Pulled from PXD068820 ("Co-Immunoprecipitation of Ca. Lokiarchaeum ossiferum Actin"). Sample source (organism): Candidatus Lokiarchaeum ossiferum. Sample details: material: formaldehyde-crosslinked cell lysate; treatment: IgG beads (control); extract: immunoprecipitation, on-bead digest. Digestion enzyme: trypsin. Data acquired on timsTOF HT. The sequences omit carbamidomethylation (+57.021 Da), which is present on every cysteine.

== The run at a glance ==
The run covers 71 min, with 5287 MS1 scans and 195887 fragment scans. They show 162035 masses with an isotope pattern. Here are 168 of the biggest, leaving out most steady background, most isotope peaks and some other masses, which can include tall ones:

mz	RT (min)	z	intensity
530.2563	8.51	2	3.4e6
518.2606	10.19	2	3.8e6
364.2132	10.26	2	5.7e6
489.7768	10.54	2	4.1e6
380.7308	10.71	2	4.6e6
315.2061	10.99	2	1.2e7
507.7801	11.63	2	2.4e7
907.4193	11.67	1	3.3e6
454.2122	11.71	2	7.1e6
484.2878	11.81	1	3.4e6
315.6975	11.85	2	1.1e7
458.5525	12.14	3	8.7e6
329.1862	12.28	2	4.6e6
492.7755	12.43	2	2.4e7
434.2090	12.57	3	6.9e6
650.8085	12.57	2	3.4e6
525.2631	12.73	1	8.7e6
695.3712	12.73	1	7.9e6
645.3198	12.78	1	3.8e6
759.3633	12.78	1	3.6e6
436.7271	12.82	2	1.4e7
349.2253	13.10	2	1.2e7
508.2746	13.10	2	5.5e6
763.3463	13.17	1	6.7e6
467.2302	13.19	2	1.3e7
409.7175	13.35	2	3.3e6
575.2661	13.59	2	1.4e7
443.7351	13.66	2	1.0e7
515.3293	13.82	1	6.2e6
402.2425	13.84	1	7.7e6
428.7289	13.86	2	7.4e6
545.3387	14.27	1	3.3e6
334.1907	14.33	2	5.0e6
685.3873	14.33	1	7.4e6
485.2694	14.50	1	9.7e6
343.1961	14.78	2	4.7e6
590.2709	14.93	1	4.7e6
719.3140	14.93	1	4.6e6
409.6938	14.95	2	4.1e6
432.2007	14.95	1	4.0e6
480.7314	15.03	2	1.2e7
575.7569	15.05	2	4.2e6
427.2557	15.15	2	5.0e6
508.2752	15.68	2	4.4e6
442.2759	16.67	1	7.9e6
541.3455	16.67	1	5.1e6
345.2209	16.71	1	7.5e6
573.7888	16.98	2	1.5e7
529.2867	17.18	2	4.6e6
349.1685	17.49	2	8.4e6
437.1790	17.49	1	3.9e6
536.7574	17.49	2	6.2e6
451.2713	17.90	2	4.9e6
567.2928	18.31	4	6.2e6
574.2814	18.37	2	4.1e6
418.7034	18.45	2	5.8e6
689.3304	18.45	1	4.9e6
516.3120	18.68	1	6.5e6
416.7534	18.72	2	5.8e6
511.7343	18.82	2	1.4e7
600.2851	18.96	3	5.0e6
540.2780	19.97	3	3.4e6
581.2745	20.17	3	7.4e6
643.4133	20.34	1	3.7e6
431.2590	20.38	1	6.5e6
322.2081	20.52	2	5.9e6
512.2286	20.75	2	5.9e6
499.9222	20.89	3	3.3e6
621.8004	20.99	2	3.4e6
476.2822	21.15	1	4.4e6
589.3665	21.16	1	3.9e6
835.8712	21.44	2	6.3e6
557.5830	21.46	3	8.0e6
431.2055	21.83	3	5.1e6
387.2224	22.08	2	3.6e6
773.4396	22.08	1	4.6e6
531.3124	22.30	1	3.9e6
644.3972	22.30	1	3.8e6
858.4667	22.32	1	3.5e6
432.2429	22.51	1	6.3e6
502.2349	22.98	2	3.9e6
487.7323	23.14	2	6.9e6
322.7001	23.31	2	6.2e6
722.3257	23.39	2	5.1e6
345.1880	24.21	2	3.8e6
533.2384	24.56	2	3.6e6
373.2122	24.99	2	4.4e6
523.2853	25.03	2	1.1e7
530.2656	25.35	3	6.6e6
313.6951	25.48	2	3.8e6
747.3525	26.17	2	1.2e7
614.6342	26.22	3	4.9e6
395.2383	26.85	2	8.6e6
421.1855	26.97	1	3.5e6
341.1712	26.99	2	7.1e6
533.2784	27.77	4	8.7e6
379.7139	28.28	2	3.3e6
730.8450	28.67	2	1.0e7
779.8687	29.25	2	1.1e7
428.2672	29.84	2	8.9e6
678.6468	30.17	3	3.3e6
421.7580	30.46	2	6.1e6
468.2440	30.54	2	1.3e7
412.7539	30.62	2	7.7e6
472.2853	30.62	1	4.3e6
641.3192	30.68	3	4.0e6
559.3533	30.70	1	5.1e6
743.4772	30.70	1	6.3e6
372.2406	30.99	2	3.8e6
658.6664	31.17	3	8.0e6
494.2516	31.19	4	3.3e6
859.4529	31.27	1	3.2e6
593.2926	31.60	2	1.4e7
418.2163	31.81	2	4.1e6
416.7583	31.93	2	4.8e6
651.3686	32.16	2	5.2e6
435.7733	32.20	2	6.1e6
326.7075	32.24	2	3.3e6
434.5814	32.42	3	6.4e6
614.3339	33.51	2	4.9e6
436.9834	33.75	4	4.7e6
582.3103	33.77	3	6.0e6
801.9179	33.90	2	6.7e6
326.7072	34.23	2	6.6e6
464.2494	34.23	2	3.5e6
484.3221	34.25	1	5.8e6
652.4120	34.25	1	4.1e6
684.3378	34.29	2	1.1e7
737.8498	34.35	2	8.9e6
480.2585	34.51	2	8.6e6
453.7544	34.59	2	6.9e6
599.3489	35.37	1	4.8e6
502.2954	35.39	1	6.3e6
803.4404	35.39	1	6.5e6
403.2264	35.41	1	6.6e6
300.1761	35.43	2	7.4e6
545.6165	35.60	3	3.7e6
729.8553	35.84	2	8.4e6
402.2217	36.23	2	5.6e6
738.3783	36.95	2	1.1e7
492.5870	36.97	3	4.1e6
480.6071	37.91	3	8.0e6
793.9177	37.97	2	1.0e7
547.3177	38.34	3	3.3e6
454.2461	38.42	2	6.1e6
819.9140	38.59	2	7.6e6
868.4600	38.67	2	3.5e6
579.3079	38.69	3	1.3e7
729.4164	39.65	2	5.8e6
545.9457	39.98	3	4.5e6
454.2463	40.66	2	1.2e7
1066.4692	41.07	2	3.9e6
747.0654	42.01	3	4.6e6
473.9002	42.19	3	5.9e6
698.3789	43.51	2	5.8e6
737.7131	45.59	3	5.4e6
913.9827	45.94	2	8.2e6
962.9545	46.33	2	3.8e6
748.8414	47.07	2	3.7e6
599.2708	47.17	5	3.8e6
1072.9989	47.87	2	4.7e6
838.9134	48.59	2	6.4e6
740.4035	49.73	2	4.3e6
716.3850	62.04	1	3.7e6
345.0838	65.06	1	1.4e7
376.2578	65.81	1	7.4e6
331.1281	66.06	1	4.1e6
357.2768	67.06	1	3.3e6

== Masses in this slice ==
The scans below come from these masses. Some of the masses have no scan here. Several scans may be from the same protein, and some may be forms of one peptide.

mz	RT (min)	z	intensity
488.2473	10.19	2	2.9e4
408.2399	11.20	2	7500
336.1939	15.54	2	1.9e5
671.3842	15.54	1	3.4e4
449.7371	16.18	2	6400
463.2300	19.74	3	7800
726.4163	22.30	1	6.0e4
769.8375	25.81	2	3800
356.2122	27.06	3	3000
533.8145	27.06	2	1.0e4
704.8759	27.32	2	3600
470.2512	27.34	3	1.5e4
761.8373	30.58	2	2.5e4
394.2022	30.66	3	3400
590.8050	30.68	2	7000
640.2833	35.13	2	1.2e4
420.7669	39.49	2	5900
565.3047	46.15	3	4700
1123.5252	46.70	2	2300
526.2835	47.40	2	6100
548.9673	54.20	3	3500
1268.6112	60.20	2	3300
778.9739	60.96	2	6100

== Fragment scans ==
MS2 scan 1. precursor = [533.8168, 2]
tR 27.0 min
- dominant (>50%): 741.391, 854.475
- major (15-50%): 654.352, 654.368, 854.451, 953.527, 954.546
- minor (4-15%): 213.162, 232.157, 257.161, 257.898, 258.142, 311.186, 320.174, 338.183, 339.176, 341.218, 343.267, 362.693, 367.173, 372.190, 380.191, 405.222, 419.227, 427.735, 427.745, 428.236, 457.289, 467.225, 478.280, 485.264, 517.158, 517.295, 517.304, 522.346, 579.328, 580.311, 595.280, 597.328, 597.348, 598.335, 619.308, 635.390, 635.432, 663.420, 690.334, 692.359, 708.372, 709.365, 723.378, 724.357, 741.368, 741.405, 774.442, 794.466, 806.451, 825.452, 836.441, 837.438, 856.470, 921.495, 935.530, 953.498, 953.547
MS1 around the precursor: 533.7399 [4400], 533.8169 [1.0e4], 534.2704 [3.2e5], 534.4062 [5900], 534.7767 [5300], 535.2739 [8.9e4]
Identified fragments: 213.162 (b2) | 257.161 (y2-H2O) | 258.142 (y2-NH3) | 320.174 (int LSH-H2O) | 338.183 (int LSH) | 380.191 (int HIE) | 419.227 (y7-NH3^2) | 427.735 (y7^2) | 467.225 (int SHIE) | 517.295 (y4) | 654.352 (y5) | 663.420 (b6) | 723.378 (y6-H2O) | 724.357 (y6-NH3) | 741.391 (y6) | 774.442 (b7-H2O) | 837.438 (y7-NH3) | 854.475 (y7) | 935.530 (y8-H2O) | 953.547 (y8)
Peptide matches: {"LVLSHIEQK": 0.99}
Protein: formate--tetrahydrofolate ligase (NEF87_001147, A0ABY6HPN8)

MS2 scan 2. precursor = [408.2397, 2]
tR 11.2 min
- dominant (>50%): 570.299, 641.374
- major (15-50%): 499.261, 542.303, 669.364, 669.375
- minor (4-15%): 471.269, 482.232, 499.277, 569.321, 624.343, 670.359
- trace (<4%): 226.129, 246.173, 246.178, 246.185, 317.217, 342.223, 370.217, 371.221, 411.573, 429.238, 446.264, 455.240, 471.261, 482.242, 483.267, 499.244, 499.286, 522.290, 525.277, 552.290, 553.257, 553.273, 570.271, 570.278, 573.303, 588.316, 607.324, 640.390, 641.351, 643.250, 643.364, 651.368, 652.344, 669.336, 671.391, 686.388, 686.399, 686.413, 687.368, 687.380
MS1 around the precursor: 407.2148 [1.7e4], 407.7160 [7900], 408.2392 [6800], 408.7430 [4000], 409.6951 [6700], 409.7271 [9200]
Identified fragments: 246.178 (y2) | 317.217 (y3) | 342.223 (a3) | 370.217 (b3) | 429.238 (y4-NH3) | 446.264 (y4) | 471.269 (a4) | 482.232 (b4-NH3) | 499.261 (b4) | 542.303 (a5) | 552.290 (b5-H2O) | 553.273 (b5-NH3) | 570.299 (b5) | 641.351 (y6-H2O) | 641.374 (a6) | 651.368 (b6-H2O) | 652.344 (b6-NH3) | 669.364 (b6)
Peptide matches: {"RNVEAVK": 0.85, "another sequence or form": 0.15}
Protein: Probable chemoreceptor glutamine deamidase CheD (cheD, A0ABY6HMF4)

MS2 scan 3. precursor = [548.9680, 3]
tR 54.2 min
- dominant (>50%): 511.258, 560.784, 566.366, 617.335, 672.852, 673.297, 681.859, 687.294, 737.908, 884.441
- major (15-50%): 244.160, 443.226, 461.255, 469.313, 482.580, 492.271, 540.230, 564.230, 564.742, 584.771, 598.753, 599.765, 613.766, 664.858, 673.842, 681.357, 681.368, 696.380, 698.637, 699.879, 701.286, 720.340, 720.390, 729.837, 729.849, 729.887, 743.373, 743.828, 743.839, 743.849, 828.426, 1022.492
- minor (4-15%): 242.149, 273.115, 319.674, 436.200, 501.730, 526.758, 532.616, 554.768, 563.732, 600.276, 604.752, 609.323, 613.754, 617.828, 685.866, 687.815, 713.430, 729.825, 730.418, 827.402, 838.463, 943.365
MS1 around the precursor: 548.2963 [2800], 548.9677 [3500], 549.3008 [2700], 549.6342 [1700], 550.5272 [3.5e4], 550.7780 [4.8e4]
Identified fragments: 492.271 (y13^3) | 511.258 (y9^2) | 560.784 (y10^2) | 617.335 (y11^2) | 672.852 (y12-NH3^2) | 681.357 (y12^2) | 696.380 (y6) | 737.908 (y13^2) | 884.441 (y8)
Peptide matches: {"GLIQIVHGMAEHALR": 0.99}
Protein: Serine aminopeptidase S33 domain-containing protein (NEF87_003948, A0ABY6HVW9)

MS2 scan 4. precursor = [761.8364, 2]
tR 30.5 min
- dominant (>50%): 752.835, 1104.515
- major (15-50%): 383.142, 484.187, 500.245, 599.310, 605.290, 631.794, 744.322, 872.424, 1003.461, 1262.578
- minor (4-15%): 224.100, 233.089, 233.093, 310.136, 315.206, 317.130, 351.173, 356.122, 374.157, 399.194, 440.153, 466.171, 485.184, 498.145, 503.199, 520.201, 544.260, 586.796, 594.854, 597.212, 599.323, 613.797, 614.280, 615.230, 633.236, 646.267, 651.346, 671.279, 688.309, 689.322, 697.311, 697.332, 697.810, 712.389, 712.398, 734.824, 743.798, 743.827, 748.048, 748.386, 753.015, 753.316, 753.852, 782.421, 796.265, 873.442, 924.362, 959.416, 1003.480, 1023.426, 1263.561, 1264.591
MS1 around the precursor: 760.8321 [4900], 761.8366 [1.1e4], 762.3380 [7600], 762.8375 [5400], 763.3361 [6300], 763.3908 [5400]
Identified fragments: 233.093 (a2) | 399.194 (y3) | 500.245 (y4) | 520.201 (b5) | 599.310 (y5) | 631.794 (y11^2) | 633.236 (b6-H2O) | 688.309 (y12-H2O^2) | 697.311 (y12^2) | 697.810 (y12^2 M+1) | 712.398 (y6) | 752.835 (precursor-H2O^2) | 753.316 (precursor-NH3^2) | 872.424 (y7) | 924.362 (b8) | 1003.461 (y8) | 1023.426 (b9) | 1104.515 (y9) | 1262.578 (y11)
Peptide matches: {"EMGTTMCIVTHDK": 0.99}
Protein: ABC transporter ATP-binding protein (NEF87_004356, A0ABY6HX17)

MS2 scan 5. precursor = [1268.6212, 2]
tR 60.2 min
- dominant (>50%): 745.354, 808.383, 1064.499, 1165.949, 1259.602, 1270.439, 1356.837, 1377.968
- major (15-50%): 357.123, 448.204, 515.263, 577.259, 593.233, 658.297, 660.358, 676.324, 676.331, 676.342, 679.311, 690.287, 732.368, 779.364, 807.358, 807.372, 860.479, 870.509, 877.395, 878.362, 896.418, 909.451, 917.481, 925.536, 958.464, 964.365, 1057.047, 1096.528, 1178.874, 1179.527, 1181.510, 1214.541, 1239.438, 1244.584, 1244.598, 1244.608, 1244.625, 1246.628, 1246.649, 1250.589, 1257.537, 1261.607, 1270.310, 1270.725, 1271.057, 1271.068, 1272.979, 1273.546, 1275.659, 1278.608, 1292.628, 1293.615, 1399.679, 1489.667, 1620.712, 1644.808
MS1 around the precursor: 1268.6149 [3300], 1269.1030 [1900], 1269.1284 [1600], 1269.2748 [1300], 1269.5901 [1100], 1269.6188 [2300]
Identified fragments: 448.204 (y4) | 577.259 (b5) | 660.358 (y6) | 676.331 (b6) | 807.372 (b7) | 860.479 (y8) | 877.395 (b8-NH3) | 917.481 (y9) | 1064.499 (b10) | 1179.527 (b11) | 1244.598 (y12) | 1259.602 (precursor-H2O^2) | 1292.628 (b12)
Peptide matches: {"TTM[+15.9949]LNVMSGLDLPDDGSIVLDGEK": 0.85, "another sequence or form": 0.15}
Protein: ABC transporter ATP-binding protein (NEF87_004356, A0ABY6HX17)

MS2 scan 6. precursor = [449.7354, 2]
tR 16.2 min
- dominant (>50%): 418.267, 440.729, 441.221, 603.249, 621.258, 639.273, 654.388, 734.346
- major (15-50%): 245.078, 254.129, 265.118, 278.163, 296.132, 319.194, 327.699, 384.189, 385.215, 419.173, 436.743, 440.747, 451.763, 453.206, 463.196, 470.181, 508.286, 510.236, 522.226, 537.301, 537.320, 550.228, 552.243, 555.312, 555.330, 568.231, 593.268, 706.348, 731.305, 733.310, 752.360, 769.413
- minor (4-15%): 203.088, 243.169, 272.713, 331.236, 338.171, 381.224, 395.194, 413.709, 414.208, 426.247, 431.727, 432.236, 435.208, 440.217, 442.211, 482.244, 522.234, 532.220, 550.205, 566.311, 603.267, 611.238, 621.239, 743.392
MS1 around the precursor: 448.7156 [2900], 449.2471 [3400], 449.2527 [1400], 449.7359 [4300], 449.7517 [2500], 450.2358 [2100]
Identified fragments: 243.169 (y2-NH3) | 245.078 (b2) | 278.163 (y5^2) | 327.699 (y6^2) | 331.236 (y3) | 385.215 (y7^2) | 418.267 (y4) | 440.729 (precursor-H2O^2) | 441.221 (precursor-NH3^2) | 463.196 (b4-H2O) | 537.320 (y5-H2O) | 550.228 (b5-H2O) | 555.330 (y5) | 568.231 (b5) | 621.258 (b6-H2O) | 639.273 (b6) | 654.388 (y6) | 734.346 (b7-H2O) | 752.360 (b7) | 769.413 (y7)
Peptide matches: {"EDVHSALK": 0.99}
Protein: Phosphoribosylformylglycinamidine cyclo-ligase (NEF87_003997, A0ABY6HXX3)

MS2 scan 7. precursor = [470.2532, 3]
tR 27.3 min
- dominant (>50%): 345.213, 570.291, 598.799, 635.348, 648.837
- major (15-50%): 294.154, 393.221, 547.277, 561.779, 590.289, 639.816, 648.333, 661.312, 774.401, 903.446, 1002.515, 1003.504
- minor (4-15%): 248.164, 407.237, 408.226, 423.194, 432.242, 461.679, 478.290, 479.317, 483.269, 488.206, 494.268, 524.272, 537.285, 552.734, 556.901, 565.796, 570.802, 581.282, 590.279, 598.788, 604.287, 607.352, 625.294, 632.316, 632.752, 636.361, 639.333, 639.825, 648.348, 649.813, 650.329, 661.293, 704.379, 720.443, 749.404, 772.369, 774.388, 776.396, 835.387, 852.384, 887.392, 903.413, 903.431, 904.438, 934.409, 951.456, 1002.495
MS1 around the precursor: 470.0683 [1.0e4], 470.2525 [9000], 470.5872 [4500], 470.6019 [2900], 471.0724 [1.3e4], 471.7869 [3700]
Identified fragments: 248.164 (y2) | 345.213 (y3) | 407.237 (b4) | 547.277 (y5) | 561.779 (y10-NH3^2) | 570.291 (y10^2) | 590.289 (y11-NH3^2) | 598.799 (y11^2) | 607.352 (a6) | 635.348 (b6) | 639.333 (y12-H2O^2) | 639.816 (y12-NH3^2) | 648.333 (y12^2) | 661.312 (y6) | 774.401 (y7) | 903.446 (y8) | 1002.515 (y9)
Peptide matches: {"IVGHVELNSDPTK": 0.99}
Protein: Phosphoribosylformylglycinamidine cyclo-ligase (NEF87_003997, A0ABY6HXX3)

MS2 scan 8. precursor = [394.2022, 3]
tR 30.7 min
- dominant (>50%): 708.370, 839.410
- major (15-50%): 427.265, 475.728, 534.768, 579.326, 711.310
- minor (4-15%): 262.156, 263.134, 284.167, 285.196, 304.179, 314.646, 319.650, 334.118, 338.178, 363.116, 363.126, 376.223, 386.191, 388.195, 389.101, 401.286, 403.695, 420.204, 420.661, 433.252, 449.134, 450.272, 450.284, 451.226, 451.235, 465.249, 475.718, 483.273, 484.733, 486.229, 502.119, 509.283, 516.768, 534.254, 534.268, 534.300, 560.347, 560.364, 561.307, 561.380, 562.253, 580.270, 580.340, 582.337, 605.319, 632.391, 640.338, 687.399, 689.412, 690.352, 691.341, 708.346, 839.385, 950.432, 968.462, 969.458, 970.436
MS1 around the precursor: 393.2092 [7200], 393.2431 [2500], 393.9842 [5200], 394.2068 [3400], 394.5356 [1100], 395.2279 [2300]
Identified fragments: 304.179 (int FR) | 388.195 (precursor-H2O^3) | 420.204 (y6^2) | 433.252 (y3-NH3) | 450.284 (y3) | 475.728 (y7-H2O^2) | 484.733 (y7^2) | 534.268 (y8^2) | 561.307 (y4-H2O) | 579.326 (y4) | 690.352 (y5-H2O) | 691.341 (y5-NH3) | 708.370 (y5) | 839.410 (y6) | 950.432 (y7-H2O) | 968.462 (y7)
Peptide matches: {"LVEMEEFRK": 0.99}
Protein: Vitamin B12 import ATP-binding protein BtuD (NEF87_003912, A0ABY6HVS8)

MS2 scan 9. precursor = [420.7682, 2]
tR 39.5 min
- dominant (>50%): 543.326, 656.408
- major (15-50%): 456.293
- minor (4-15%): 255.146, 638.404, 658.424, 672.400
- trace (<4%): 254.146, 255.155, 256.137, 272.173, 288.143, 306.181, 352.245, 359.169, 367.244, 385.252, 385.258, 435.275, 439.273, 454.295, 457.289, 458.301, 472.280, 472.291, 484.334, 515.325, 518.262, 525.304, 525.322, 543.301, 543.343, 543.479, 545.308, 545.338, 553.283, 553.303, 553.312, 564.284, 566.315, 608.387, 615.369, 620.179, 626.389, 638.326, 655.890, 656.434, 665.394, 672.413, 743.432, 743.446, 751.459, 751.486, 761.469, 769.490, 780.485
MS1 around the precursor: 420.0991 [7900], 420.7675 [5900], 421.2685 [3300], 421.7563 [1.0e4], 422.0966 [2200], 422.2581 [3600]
Identified fragments: 254.146 (b3-H2O) | 255.146 (y2-NH3) | 272.173 (y2) | 367.244 (y3-H2O) | 385.252 (b4) | 385.258 (y3) | 439.273 (y4-NH3) | 456.293 (y4)
Peptide matches: {"GLTLALPR": 0.90}
Protein: Leucine-rich repeat domain-containing protein (NEF87_004917, A0ABY6HYN3)

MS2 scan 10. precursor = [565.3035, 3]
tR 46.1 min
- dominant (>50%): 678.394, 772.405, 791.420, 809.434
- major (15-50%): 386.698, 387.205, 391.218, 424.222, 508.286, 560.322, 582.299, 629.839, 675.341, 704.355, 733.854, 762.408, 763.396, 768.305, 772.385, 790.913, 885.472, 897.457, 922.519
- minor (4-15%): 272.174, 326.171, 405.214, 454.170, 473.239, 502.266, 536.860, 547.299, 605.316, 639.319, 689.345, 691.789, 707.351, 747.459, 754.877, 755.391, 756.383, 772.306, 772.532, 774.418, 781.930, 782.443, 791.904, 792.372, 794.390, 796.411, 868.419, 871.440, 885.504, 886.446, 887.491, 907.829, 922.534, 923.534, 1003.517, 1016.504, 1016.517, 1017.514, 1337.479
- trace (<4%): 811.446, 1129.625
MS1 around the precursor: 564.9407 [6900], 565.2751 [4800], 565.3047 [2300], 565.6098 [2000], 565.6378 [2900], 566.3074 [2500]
Identified fragments: 326.171 (int LPD) | 386.698 (y7^2) | 405.214 (b8^2) | 547.299 (b6-H2O) | 560.322 (y5) | 675.341 (y6) | 678.394 (b7) | 762.408 (y14^2) | 772.385 (y7) | 790.913 (y15^2) | 791.420 (b8-H2O) | 809.434 (b8) | 885.472 (y8) | 922.519 (b9) | 1016.517 (y9) | 1017.514 (y9 M+1) | 1129.625 (y10)
Peptide matches: {"IGGLSHIMLPDSNAIR": 0.99}
Protein: Probable chemoreceptor glutamine deamidase CheD (cheD, A0ABY6HMF4)

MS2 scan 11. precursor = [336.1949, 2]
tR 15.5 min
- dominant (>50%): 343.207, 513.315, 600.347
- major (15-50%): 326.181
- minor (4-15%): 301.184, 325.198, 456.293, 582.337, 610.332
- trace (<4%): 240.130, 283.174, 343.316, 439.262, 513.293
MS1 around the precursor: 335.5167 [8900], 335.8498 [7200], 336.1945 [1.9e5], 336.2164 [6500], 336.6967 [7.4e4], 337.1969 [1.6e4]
Identified fragments: 325.198 (y3-H2O) | 326.181 (y3-NH3) | 343.207 (y3) | 439.262 (y4-NH3) | 456.293 (y4) | 513.315 (y5) | 582.337 (y6-H2O) | 600.347 (y6)
Peptide matches: {"ASGIPAR": 0.99}
Protein: Transglutaminase-like domain-containing protein (NEF87_004650, A0ABY6HY62)

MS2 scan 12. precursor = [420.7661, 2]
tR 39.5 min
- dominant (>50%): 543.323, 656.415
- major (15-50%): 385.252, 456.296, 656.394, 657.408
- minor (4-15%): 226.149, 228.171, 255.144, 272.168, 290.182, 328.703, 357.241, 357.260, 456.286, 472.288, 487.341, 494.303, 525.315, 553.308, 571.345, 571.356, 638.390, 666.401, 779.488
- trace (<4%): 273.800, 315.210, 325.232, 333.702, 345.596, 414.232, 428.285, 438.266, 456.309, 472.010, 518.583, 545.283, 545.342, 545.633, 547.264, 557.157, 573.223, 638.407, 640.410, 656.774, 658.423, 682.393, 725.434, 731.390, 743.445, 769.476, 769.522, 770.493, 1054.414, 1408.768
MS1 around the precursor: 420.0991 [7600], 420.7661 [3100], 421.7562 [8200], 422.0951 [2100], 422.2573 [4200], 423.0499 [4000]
The same precursor as scan 9 and at about the same time. Shared peaks include scan 9's b4, y2 and y4.
Identified fragments: 255.144 (y2-NH3) | 272.168 (y2) | 385.252 (b4) | 428.285 (a5) | 438.266 (b5-H2O) | 456.286 (b5) | 456.296 (y4)
Peptide matches: {"GLTLALPR": 0.80, "another sequence or form": 0.20}
Protein: Leucine-rich repeat domain-containing protein (NEF87_004917, A0ABY6HYN3), if the peptide is right
Likely also present: VATVSLPR (2+, m/z 421.76): 472.288 (y4) | 571.345 (b6) | 571.356 (y5) | 743.445 (y7)

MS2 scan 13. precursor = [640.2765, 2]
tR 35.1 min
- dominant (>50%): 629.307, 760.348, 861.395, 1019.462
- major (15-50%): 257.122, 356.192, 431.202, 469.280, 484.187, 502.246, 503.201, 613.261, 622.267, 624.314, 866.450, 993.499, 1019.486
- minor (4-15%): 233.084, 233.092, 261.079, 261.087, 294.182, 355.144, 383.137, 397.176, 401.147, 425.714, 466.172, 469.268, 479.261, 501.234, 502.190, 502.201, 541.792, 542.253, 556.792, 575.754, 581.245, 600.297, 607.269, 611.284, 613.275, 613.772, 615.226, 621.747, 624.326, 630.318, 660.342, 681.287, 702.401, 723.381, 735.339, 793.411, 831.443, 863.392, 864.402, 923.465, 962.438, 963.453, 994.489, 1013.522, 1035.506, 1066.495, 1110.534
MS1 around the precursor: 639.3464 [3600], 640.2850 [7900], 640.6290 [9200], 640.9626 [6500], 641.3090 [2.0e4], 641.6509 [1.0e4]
Relative to scan 4, the neutral mass is about 243.12 Da lighter. Moved by the same mass: that scan's y4 to 257.122 (y2 here), y5 to 356.192 (y3 here), y6 to 469.280 (y4 here), y7 to 629.307 (y5 here), y8 to 760.348 (y6 here).
Identified fragments: 233.092 (a2) | 257.122 (y2) | 261.087 (b2) | 356.192 (y3) | 401.147 (b4-H2O) | 431.202 (y7^2) | 469.280 (y4) | 501.234 (y9-H2O^2) | 502.201 (b5-H2O) | 575.754 (y10^2) | 629.307 (y5) | 760.348 (y6) | 861.395 (y7) | 962.438 (y8) | 1019.462 (y9)
Peptide matches: {"EMGTTMCIVTH": 0.99}
Protein: ABC transporter ATP-binding protein (NEF87_004356, A0ABY6HX17)

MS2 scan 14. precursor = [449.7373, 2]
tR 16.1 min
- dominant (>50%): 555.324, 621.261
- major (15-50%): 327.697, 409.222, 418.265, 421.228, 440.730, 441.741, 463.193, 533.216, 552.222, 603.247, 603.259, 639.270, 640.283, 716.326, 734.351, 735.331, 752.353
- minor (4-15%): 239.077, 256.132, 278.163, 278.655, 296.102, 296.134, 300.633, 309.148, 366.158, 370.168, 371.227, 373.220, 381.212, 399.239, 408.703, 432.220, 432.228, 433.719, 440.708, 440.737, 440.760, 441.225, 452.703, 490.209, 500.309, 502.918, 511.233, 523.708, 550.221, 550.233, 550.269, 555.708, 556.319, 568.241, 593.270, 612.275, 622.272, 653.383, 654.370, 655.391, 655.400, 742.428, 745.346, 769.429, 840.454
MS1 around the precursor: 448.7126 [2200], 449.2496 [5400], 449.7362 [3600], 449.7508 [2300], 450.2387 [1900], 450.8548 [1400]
Same precursor as scan 6 and at about the same time. The peaks in common include that scan's b5, b6, b7, y4, y5, y5^2, y6^2 and y7.
Identified fragments: 278.163 (y5^2) | 296.134 (int HSA) | 327.697 (y6^2) | 418.265 (y4) | 440.730 (precursor-H2O^2) | 441.225 (precursor-NH3^2) | 463.193 (b4-H2O) | 550.221 (b5-H2O) | 555.324 (y5) | 568.241 (b5) | 621.261 (b6-H2O) | 639.270 (b6) | 734.351 (b7-H2O) | 752.353 (b7) | 769.429 (y7)
Peptide matches: {"EDVHSALK": 0.99}
Protein: Phosphoribosylformylglycinamidine cyclo-ligase (NEF87_003997, A0ABY6HXX3)

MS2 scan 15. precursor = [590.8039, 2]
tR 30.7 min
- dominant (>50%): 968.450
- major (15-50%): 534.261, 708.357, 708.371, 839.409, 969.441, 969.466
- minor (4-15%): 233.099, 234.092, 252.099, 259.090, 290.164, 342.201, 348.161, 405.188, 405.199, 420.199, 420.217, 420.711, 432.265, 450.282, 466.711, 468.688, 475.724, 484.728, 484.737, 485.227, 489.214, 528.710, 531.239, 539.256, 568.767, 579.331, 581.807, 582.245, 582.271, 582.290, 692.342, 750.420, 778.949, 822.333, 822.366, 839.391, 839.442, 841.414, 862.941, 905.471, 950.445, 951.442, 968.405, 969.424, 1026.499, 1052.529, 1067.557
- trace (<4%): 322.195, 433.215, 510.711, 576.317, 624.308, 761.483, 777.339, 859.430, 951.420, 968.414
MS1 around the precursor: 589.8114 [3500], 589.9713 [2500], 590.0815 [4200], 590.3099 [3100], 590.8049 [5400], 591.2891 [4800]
The same neutral mass as scan 8, at another charge and at about the same time. Shared peaks include that scan's y3, y4, y5, y6, y7, y7^2 and y8^2.
Identified fragments: 290.164 (y4^2) | 342.201 (b3) | 450.282 (y3) | 475.724 (y7-H2O^2) | 484.728 (y7^2) | 485.227 (y7^2 M+1) | 534.261 (y8^2) | 579.331 (y4) | 581.807 (precursor-H2O^2) | 582.290 (precursor-NH3^2) | 708.371 (y5) | 839.409 (y6) | 950.445 (y7-H2O) | 951.420 (y7-NH3) | 968.450 (y7)
Peptide matches: {"LVEMEEFRK": 0.99}
Protein: Vitamin B12 import ATP-binding protein BtuD (NEF87_003912, A0ABY6HVS8)

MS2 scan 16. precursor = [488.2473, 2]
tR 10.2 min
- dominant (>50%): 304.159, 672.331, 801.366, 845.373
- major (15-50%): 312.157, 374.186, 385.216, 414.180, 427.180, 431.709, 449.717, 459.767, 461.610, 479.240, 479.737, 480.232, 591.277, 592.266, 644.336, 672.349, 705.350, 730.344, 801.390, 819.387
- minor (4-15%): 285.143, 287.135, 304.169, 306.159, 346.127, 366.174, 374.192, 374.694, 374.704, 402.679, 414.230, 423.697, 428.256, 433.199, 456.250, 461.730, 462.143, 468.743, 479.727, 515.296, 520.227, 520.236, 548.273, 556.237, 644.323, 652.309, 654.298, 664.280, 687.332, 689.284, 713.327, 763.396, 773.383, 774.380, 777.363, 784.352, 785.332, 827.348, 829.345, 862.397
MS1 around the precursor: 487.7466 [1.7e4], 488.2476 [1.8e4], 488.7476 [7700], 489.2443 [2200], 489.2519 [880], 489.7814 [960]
Identified fragments: 287.135 (y2-NH3) | 304.159 (y2) | 374.192 (y6^2) | 385.216 (b3) | 428.256 (a4) | 431.709 (y7^2) | 433.199 (y3) | 456.250 (b4) | 479.240 (precursor-H2O^2) | 479.737 (precursor-NH3^2) | 520.236 (y4) | 591.277 (y5) | 644.336 (a6) | 672.331 (b6) | 730.344 (y6-NH3) | 784.352 (b7-NH3) | 801.366 (b7) | 845.373 (y7-NH3) | 862.397 (y7)
Peptide matches: {"IDRASEER": 0.99}
Protein: ABC transporter ATP-binding protein (NEF87_004356, A0ABY6HX17)

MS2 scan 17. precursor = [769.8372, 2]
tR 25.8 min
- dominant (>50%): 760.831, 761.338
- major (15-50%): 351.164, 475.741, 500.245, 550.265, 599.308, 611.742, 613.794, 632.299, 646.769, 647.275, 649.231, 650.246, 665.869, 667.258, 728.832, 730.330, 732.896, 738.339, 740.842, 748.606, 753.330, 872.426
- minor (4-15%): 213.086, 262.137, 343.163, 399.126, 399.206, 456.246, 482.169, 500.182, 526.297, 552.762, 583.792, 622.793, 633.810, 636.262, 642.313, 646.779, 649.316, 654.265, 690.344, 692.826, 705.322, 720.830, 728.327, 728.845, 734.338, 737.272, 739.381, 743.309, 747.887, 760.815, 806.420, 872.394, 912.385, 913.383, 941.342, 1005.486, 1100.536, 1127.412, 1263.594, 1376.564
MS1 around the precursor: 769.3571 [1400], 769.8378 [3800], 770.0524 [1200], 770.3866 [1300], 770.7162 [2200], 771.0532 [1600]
Relative to scan 4, this peptide measures about 16.00 Da heavier. The peaks in common include that scan's y4, y5 and y7. Shifted by that mass, divided by the ion's charge: scan 4's y12^2 to 705.322.
Identified fragments: 213.086 (b2-CH4SO) | 262.137 (y2) | 399.206 (y3) | 500.245 (y4) | 552.762 (y9^2) | 599.308 (y5) | 622.793 (y11-H2O^2) | 649.231 (b6-H2O) | 705.322 (y12^2) | 760.831 (precursor-H2O^2) | 761.338 (precursor-NH3^2) | 872.426 (y7)
Peptide matches: {"EM[+15.9949]GTTMCIVTHDK": 0.60, "EMGTTM[+15.9949]CIVTHDK": 0.40}
Same sequence; the site is what is uncertain.
Protein: ABC transporter ATP-binding protein (NEF87_004356, A0ABY6HX17)

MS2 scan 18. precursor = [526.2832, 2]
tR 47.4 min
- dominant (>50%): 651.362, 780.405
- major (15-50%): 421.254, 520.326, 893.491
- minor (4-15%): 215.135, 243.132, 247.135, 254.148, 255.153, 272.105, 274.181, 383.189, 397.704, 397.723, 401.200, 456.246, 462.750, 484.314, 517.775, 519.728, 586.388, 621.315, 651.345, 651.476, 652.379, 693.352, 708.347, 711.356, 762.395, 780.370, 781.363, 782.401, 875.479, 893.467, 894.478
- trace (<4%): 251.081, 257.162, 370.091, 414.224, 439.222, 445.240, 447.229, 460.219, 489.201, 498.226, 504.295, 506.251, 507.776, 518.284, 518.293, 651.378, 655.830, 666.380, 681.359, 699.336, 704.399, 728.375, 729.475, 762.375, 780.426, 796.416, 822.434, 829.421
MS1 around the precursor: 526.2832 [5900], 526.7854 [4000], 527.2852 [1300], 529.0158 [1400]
Identified fragments: 243.132 (int LE) | 254.148 (b3-H2O) | 257.162 (y2-NH3) | 383.189 (b4-H2O) | 401.200 (b4) | 421.254 (y3) | 517.775 (precursor-NH3^2) | 520.326 (y4) | 651.362 (y5) | 762.395 (y6-H2O) | 780.405 (y6) | 875.479 (y7-H2O) | 893.491 (y7)
Peptide matches: {"GTLEMVFVR": 0.99}
Protein: Roadblock/LAMTOR2 domain-containing protein (NEF87_001343, A0ABY6HNG1)

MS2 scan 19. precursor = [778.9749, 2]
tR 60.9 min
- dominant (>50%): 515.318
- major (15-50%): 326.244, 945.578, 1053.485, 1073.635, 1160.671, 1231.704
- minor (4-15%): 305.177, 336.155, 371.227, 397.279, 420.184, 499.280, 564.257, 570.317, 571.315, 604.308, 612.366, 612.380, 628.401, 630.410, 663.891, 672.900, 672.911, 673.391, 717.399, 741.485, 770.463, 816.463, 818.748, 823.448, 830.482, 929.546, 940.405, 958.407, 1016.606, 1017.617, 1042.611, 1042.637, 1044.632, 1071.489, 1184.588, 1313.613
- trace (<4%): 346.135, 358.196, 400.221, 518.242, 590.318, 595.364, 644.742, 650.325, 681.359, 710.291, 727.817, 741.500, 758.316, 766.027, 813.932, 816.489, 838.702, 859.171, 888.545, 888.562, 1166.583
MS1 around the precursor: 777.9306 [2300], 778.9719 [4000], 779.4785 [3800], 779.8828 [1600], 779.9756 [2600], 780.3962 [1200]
Identified fragments: 305.177 (y3) | 326.244 (b3) | 397.279 (b4) | 515.318 (y5) | 612.366 (b7) | 628.401 (y6) | 663.891 (y14-H2O^2) | 672.900 (y14^2) | 741.485 (y7) | 770.463 (precursor-NH3^2) | 816.463 (b9) | 888.562 (y8) | 929.546 (b10) | 945.578 (y9) | 1016.606 (y10) | 1042.637 (b11) | 1073.635 (y11) | 1160.671 (y12) | 1231.704 (y13)
Peptide matches: {"VLIASGAGFLIPITGK": 0.99}
Protein: formate--tetrahydrofolate ligase (NEF87_001147, A0ABY6HPN8)

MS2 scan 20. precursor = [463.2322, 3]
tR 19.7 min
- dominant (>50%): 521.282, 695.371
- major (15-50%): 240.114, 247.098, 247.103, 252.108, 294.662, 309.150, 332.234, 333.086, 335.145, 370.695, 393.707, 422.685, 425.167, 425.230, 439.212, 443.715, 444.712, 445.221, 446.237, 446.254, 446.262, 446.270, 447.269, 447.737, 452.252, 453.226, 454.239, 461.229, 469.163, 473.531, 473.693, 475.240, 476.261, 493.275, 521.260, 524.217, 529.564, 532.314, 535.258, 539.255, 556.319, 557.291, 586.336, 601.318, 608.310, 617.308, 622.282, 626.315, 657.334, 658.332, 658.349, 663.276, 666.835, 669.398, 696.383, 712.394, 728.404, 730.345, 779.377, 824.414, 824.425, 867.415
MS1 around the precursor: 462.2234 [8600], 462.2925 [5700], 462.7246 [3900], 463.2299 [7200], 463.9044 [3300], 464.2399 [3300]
Identified fragments: 393.707 (b7^2) | 475.240 (b8^2) | 521.282 (b5) | 539.255 (y8-NH3^2) | 617.308 (y10-NH3^2) | 658.349 (b6) | 730.345 (y5) | 867.415 (y6)
Peptide matches: {"HGVLNHQYYEK": 0.85, "another sequence or form": 0.15}
Protein: Phosphoribosylformylglycinamidine cyclo-ligase (NEF87_003997, A0ABY6HXX3)

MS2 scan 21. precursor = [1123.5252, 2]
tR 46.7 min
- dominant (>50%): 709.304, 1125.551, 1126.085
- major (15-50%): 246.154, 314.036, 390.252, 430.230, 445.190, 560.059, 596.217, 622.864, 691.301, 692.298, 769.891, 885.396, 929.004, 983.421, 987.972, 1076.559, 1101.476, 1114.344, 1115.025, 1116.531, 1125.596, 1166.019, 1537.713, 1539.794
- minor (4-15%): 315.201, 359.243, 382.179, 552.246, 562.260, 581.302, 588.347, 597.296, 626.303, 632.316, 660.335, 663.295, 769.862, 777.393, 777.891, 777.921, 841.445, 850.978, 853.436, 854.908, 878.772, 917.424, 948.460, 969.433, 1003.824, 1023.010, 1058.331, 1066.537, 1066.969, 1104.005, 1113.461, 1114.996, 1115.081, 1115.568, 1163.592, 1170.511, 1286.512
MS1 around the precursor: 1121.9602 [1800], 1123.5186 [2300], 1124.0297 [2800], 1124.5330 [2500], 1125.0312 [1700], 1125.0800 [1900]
Identified fragments: 246.154 (y2) | 359.243 (y3) | 596.217 (b5) | 691.301 (b6-H2O) | 709.304 (b6) | 969.433 (b8) | 1076.559 (y11) | 1114.996 (precursor-NH3^2) | 1163.592 (y12) | 1170.511 (b10) | 1537.713 (y15)
Peptide matches: {"STYEDLPYNSGMGSNGLTLAR": 0.90}
Protein: Phosphoribosylformylglycinamidine cyclo-ligase (NEF87_003997, A0ABY6HXX3)

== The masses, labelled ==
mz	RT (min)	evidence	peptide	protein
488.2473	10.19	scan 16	IDRASEER	ABC transporter ATP-binding protein (A0ABY6HX17)
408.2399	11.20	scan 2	RNVEAVK	cheD
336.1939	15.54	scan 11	ASGIPAR	Transglutaminase-like domain-containing protein (A0ABY6HY62)
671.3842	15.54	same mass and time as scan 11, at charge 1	ASGIPAR	Transglutaminase-like domain-containing protein (A0ABY6HY62)
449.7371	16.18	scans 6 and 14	EDVHSALK	Phosphoribosylformylglycinamidine cyclo-ligase (A0ABY6HXX3)
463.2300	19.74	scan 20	HGVLNHQYYEK	Phosphoribosylformylglycinamidine cyclo-ligase (A0ABY6HXX3)
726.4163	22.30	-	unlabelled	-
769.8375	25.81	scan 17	EM[+15.9949]GTTMCIVTHDK (site uncertain)	ABC transporter ATP-binding protein (A0ABY6HX17)
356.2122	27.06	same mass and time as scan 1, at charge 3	LVLSHIEQK	formate--tetrahydrofolate ligase (A0ABY6HPN8)
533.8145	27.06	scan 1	LVLSHIEQK	formate--tetrahydrofolate ligase (A0ABY6HPN8)
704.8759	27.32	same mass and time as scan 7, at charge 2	IVGHVELNSDPTK	Phosphoribosylformylglycinamidine cyclo-ligase (A0ABY6HXX3)
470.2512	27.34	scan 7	IVGHVELNSDPTK	Phosphoribosylformylglycinamidine cyclo-ligase (A0ABY6HXX3)
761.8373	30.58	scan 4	EMGTTMCIVTHDK	ABC transporter ATP-binding protein (A0ABY6HX17)
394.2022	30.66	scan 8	LVEMEEFRK	Vitamin B12 import ATP-binding protein BtuD (A0ABY6HVS8)
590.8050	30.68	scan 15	LVEMEEFRK	Vitamin B12 import ATP-binding protein BtuD (A0ABY6HVS8)
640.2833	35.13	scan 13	EMGTTMCIVTH	ABC transporter ATP-binding protein (A0ABY6HX17)
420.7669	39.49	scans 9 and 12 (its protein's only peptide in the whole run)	GLTLALPR	Leucine-rich repeat domain-containing protein (A0ABY6HYN3) (rests on one peptide)
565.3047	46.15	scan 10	IGGLSHIMLPDSNAIR	cheD
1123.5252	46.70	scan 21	STYEDLPYNSGMGSNGLTLAR	Phosphoribosylformylglycinamidine cyclo-ligase (A0ABY6HXX3)
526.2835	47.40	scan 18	GTLEMVFVR	Roadblock/LAMTOR2 domain-containing protein (A0ABY6HNG1)
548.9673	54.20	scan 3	GLIQIVHGMAEHALR	Serine aminopeptidase S33 domain-containing protein (A0ABY6HVW9)
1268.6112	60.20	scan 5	TTM[+15.9949]LNVMSGLDLPDDGSIVLDGEK	ABC transporter ATP-binding protein (A0ABY6HX17)
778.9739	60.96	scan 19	VLIASGAGFLIPITGK	formate--tetrahydrofolate ligase (A0ABY6HPN8)

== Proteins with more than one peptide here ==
- Scans 1 and 19: 2 peptides of formate--tetrahydrofolate ligase (NEF87_001147, A0ABY6HPN8). These scans cover residues 422-430 and 513-528 of its 556 residues.
- Scans 2 and 10: 2 peptides of Probable chemoreceptor glutamine deamidase CheD (cheD, A0ABY6HMF4). These scans cover residues 50-65 and 118-124 of its 168 residues.
- Scans 4, 5, 13, 16 and 17: 4 peptides of ABC transporter ATP-binding protein (NEF87_004356, A0ABY6HX17). These scans cover residues 49-80 and 194-206 of its 226 residues.
- Scans 6, 7, 14, 20 and 21: 4 peptides of Phosphoribosylformylglycinamidine cyclo-ligase (NEF87_003997, A0ABY6HXX3). These scans cover residues 19-26, 195-226 and 369-381 of its 395 residues.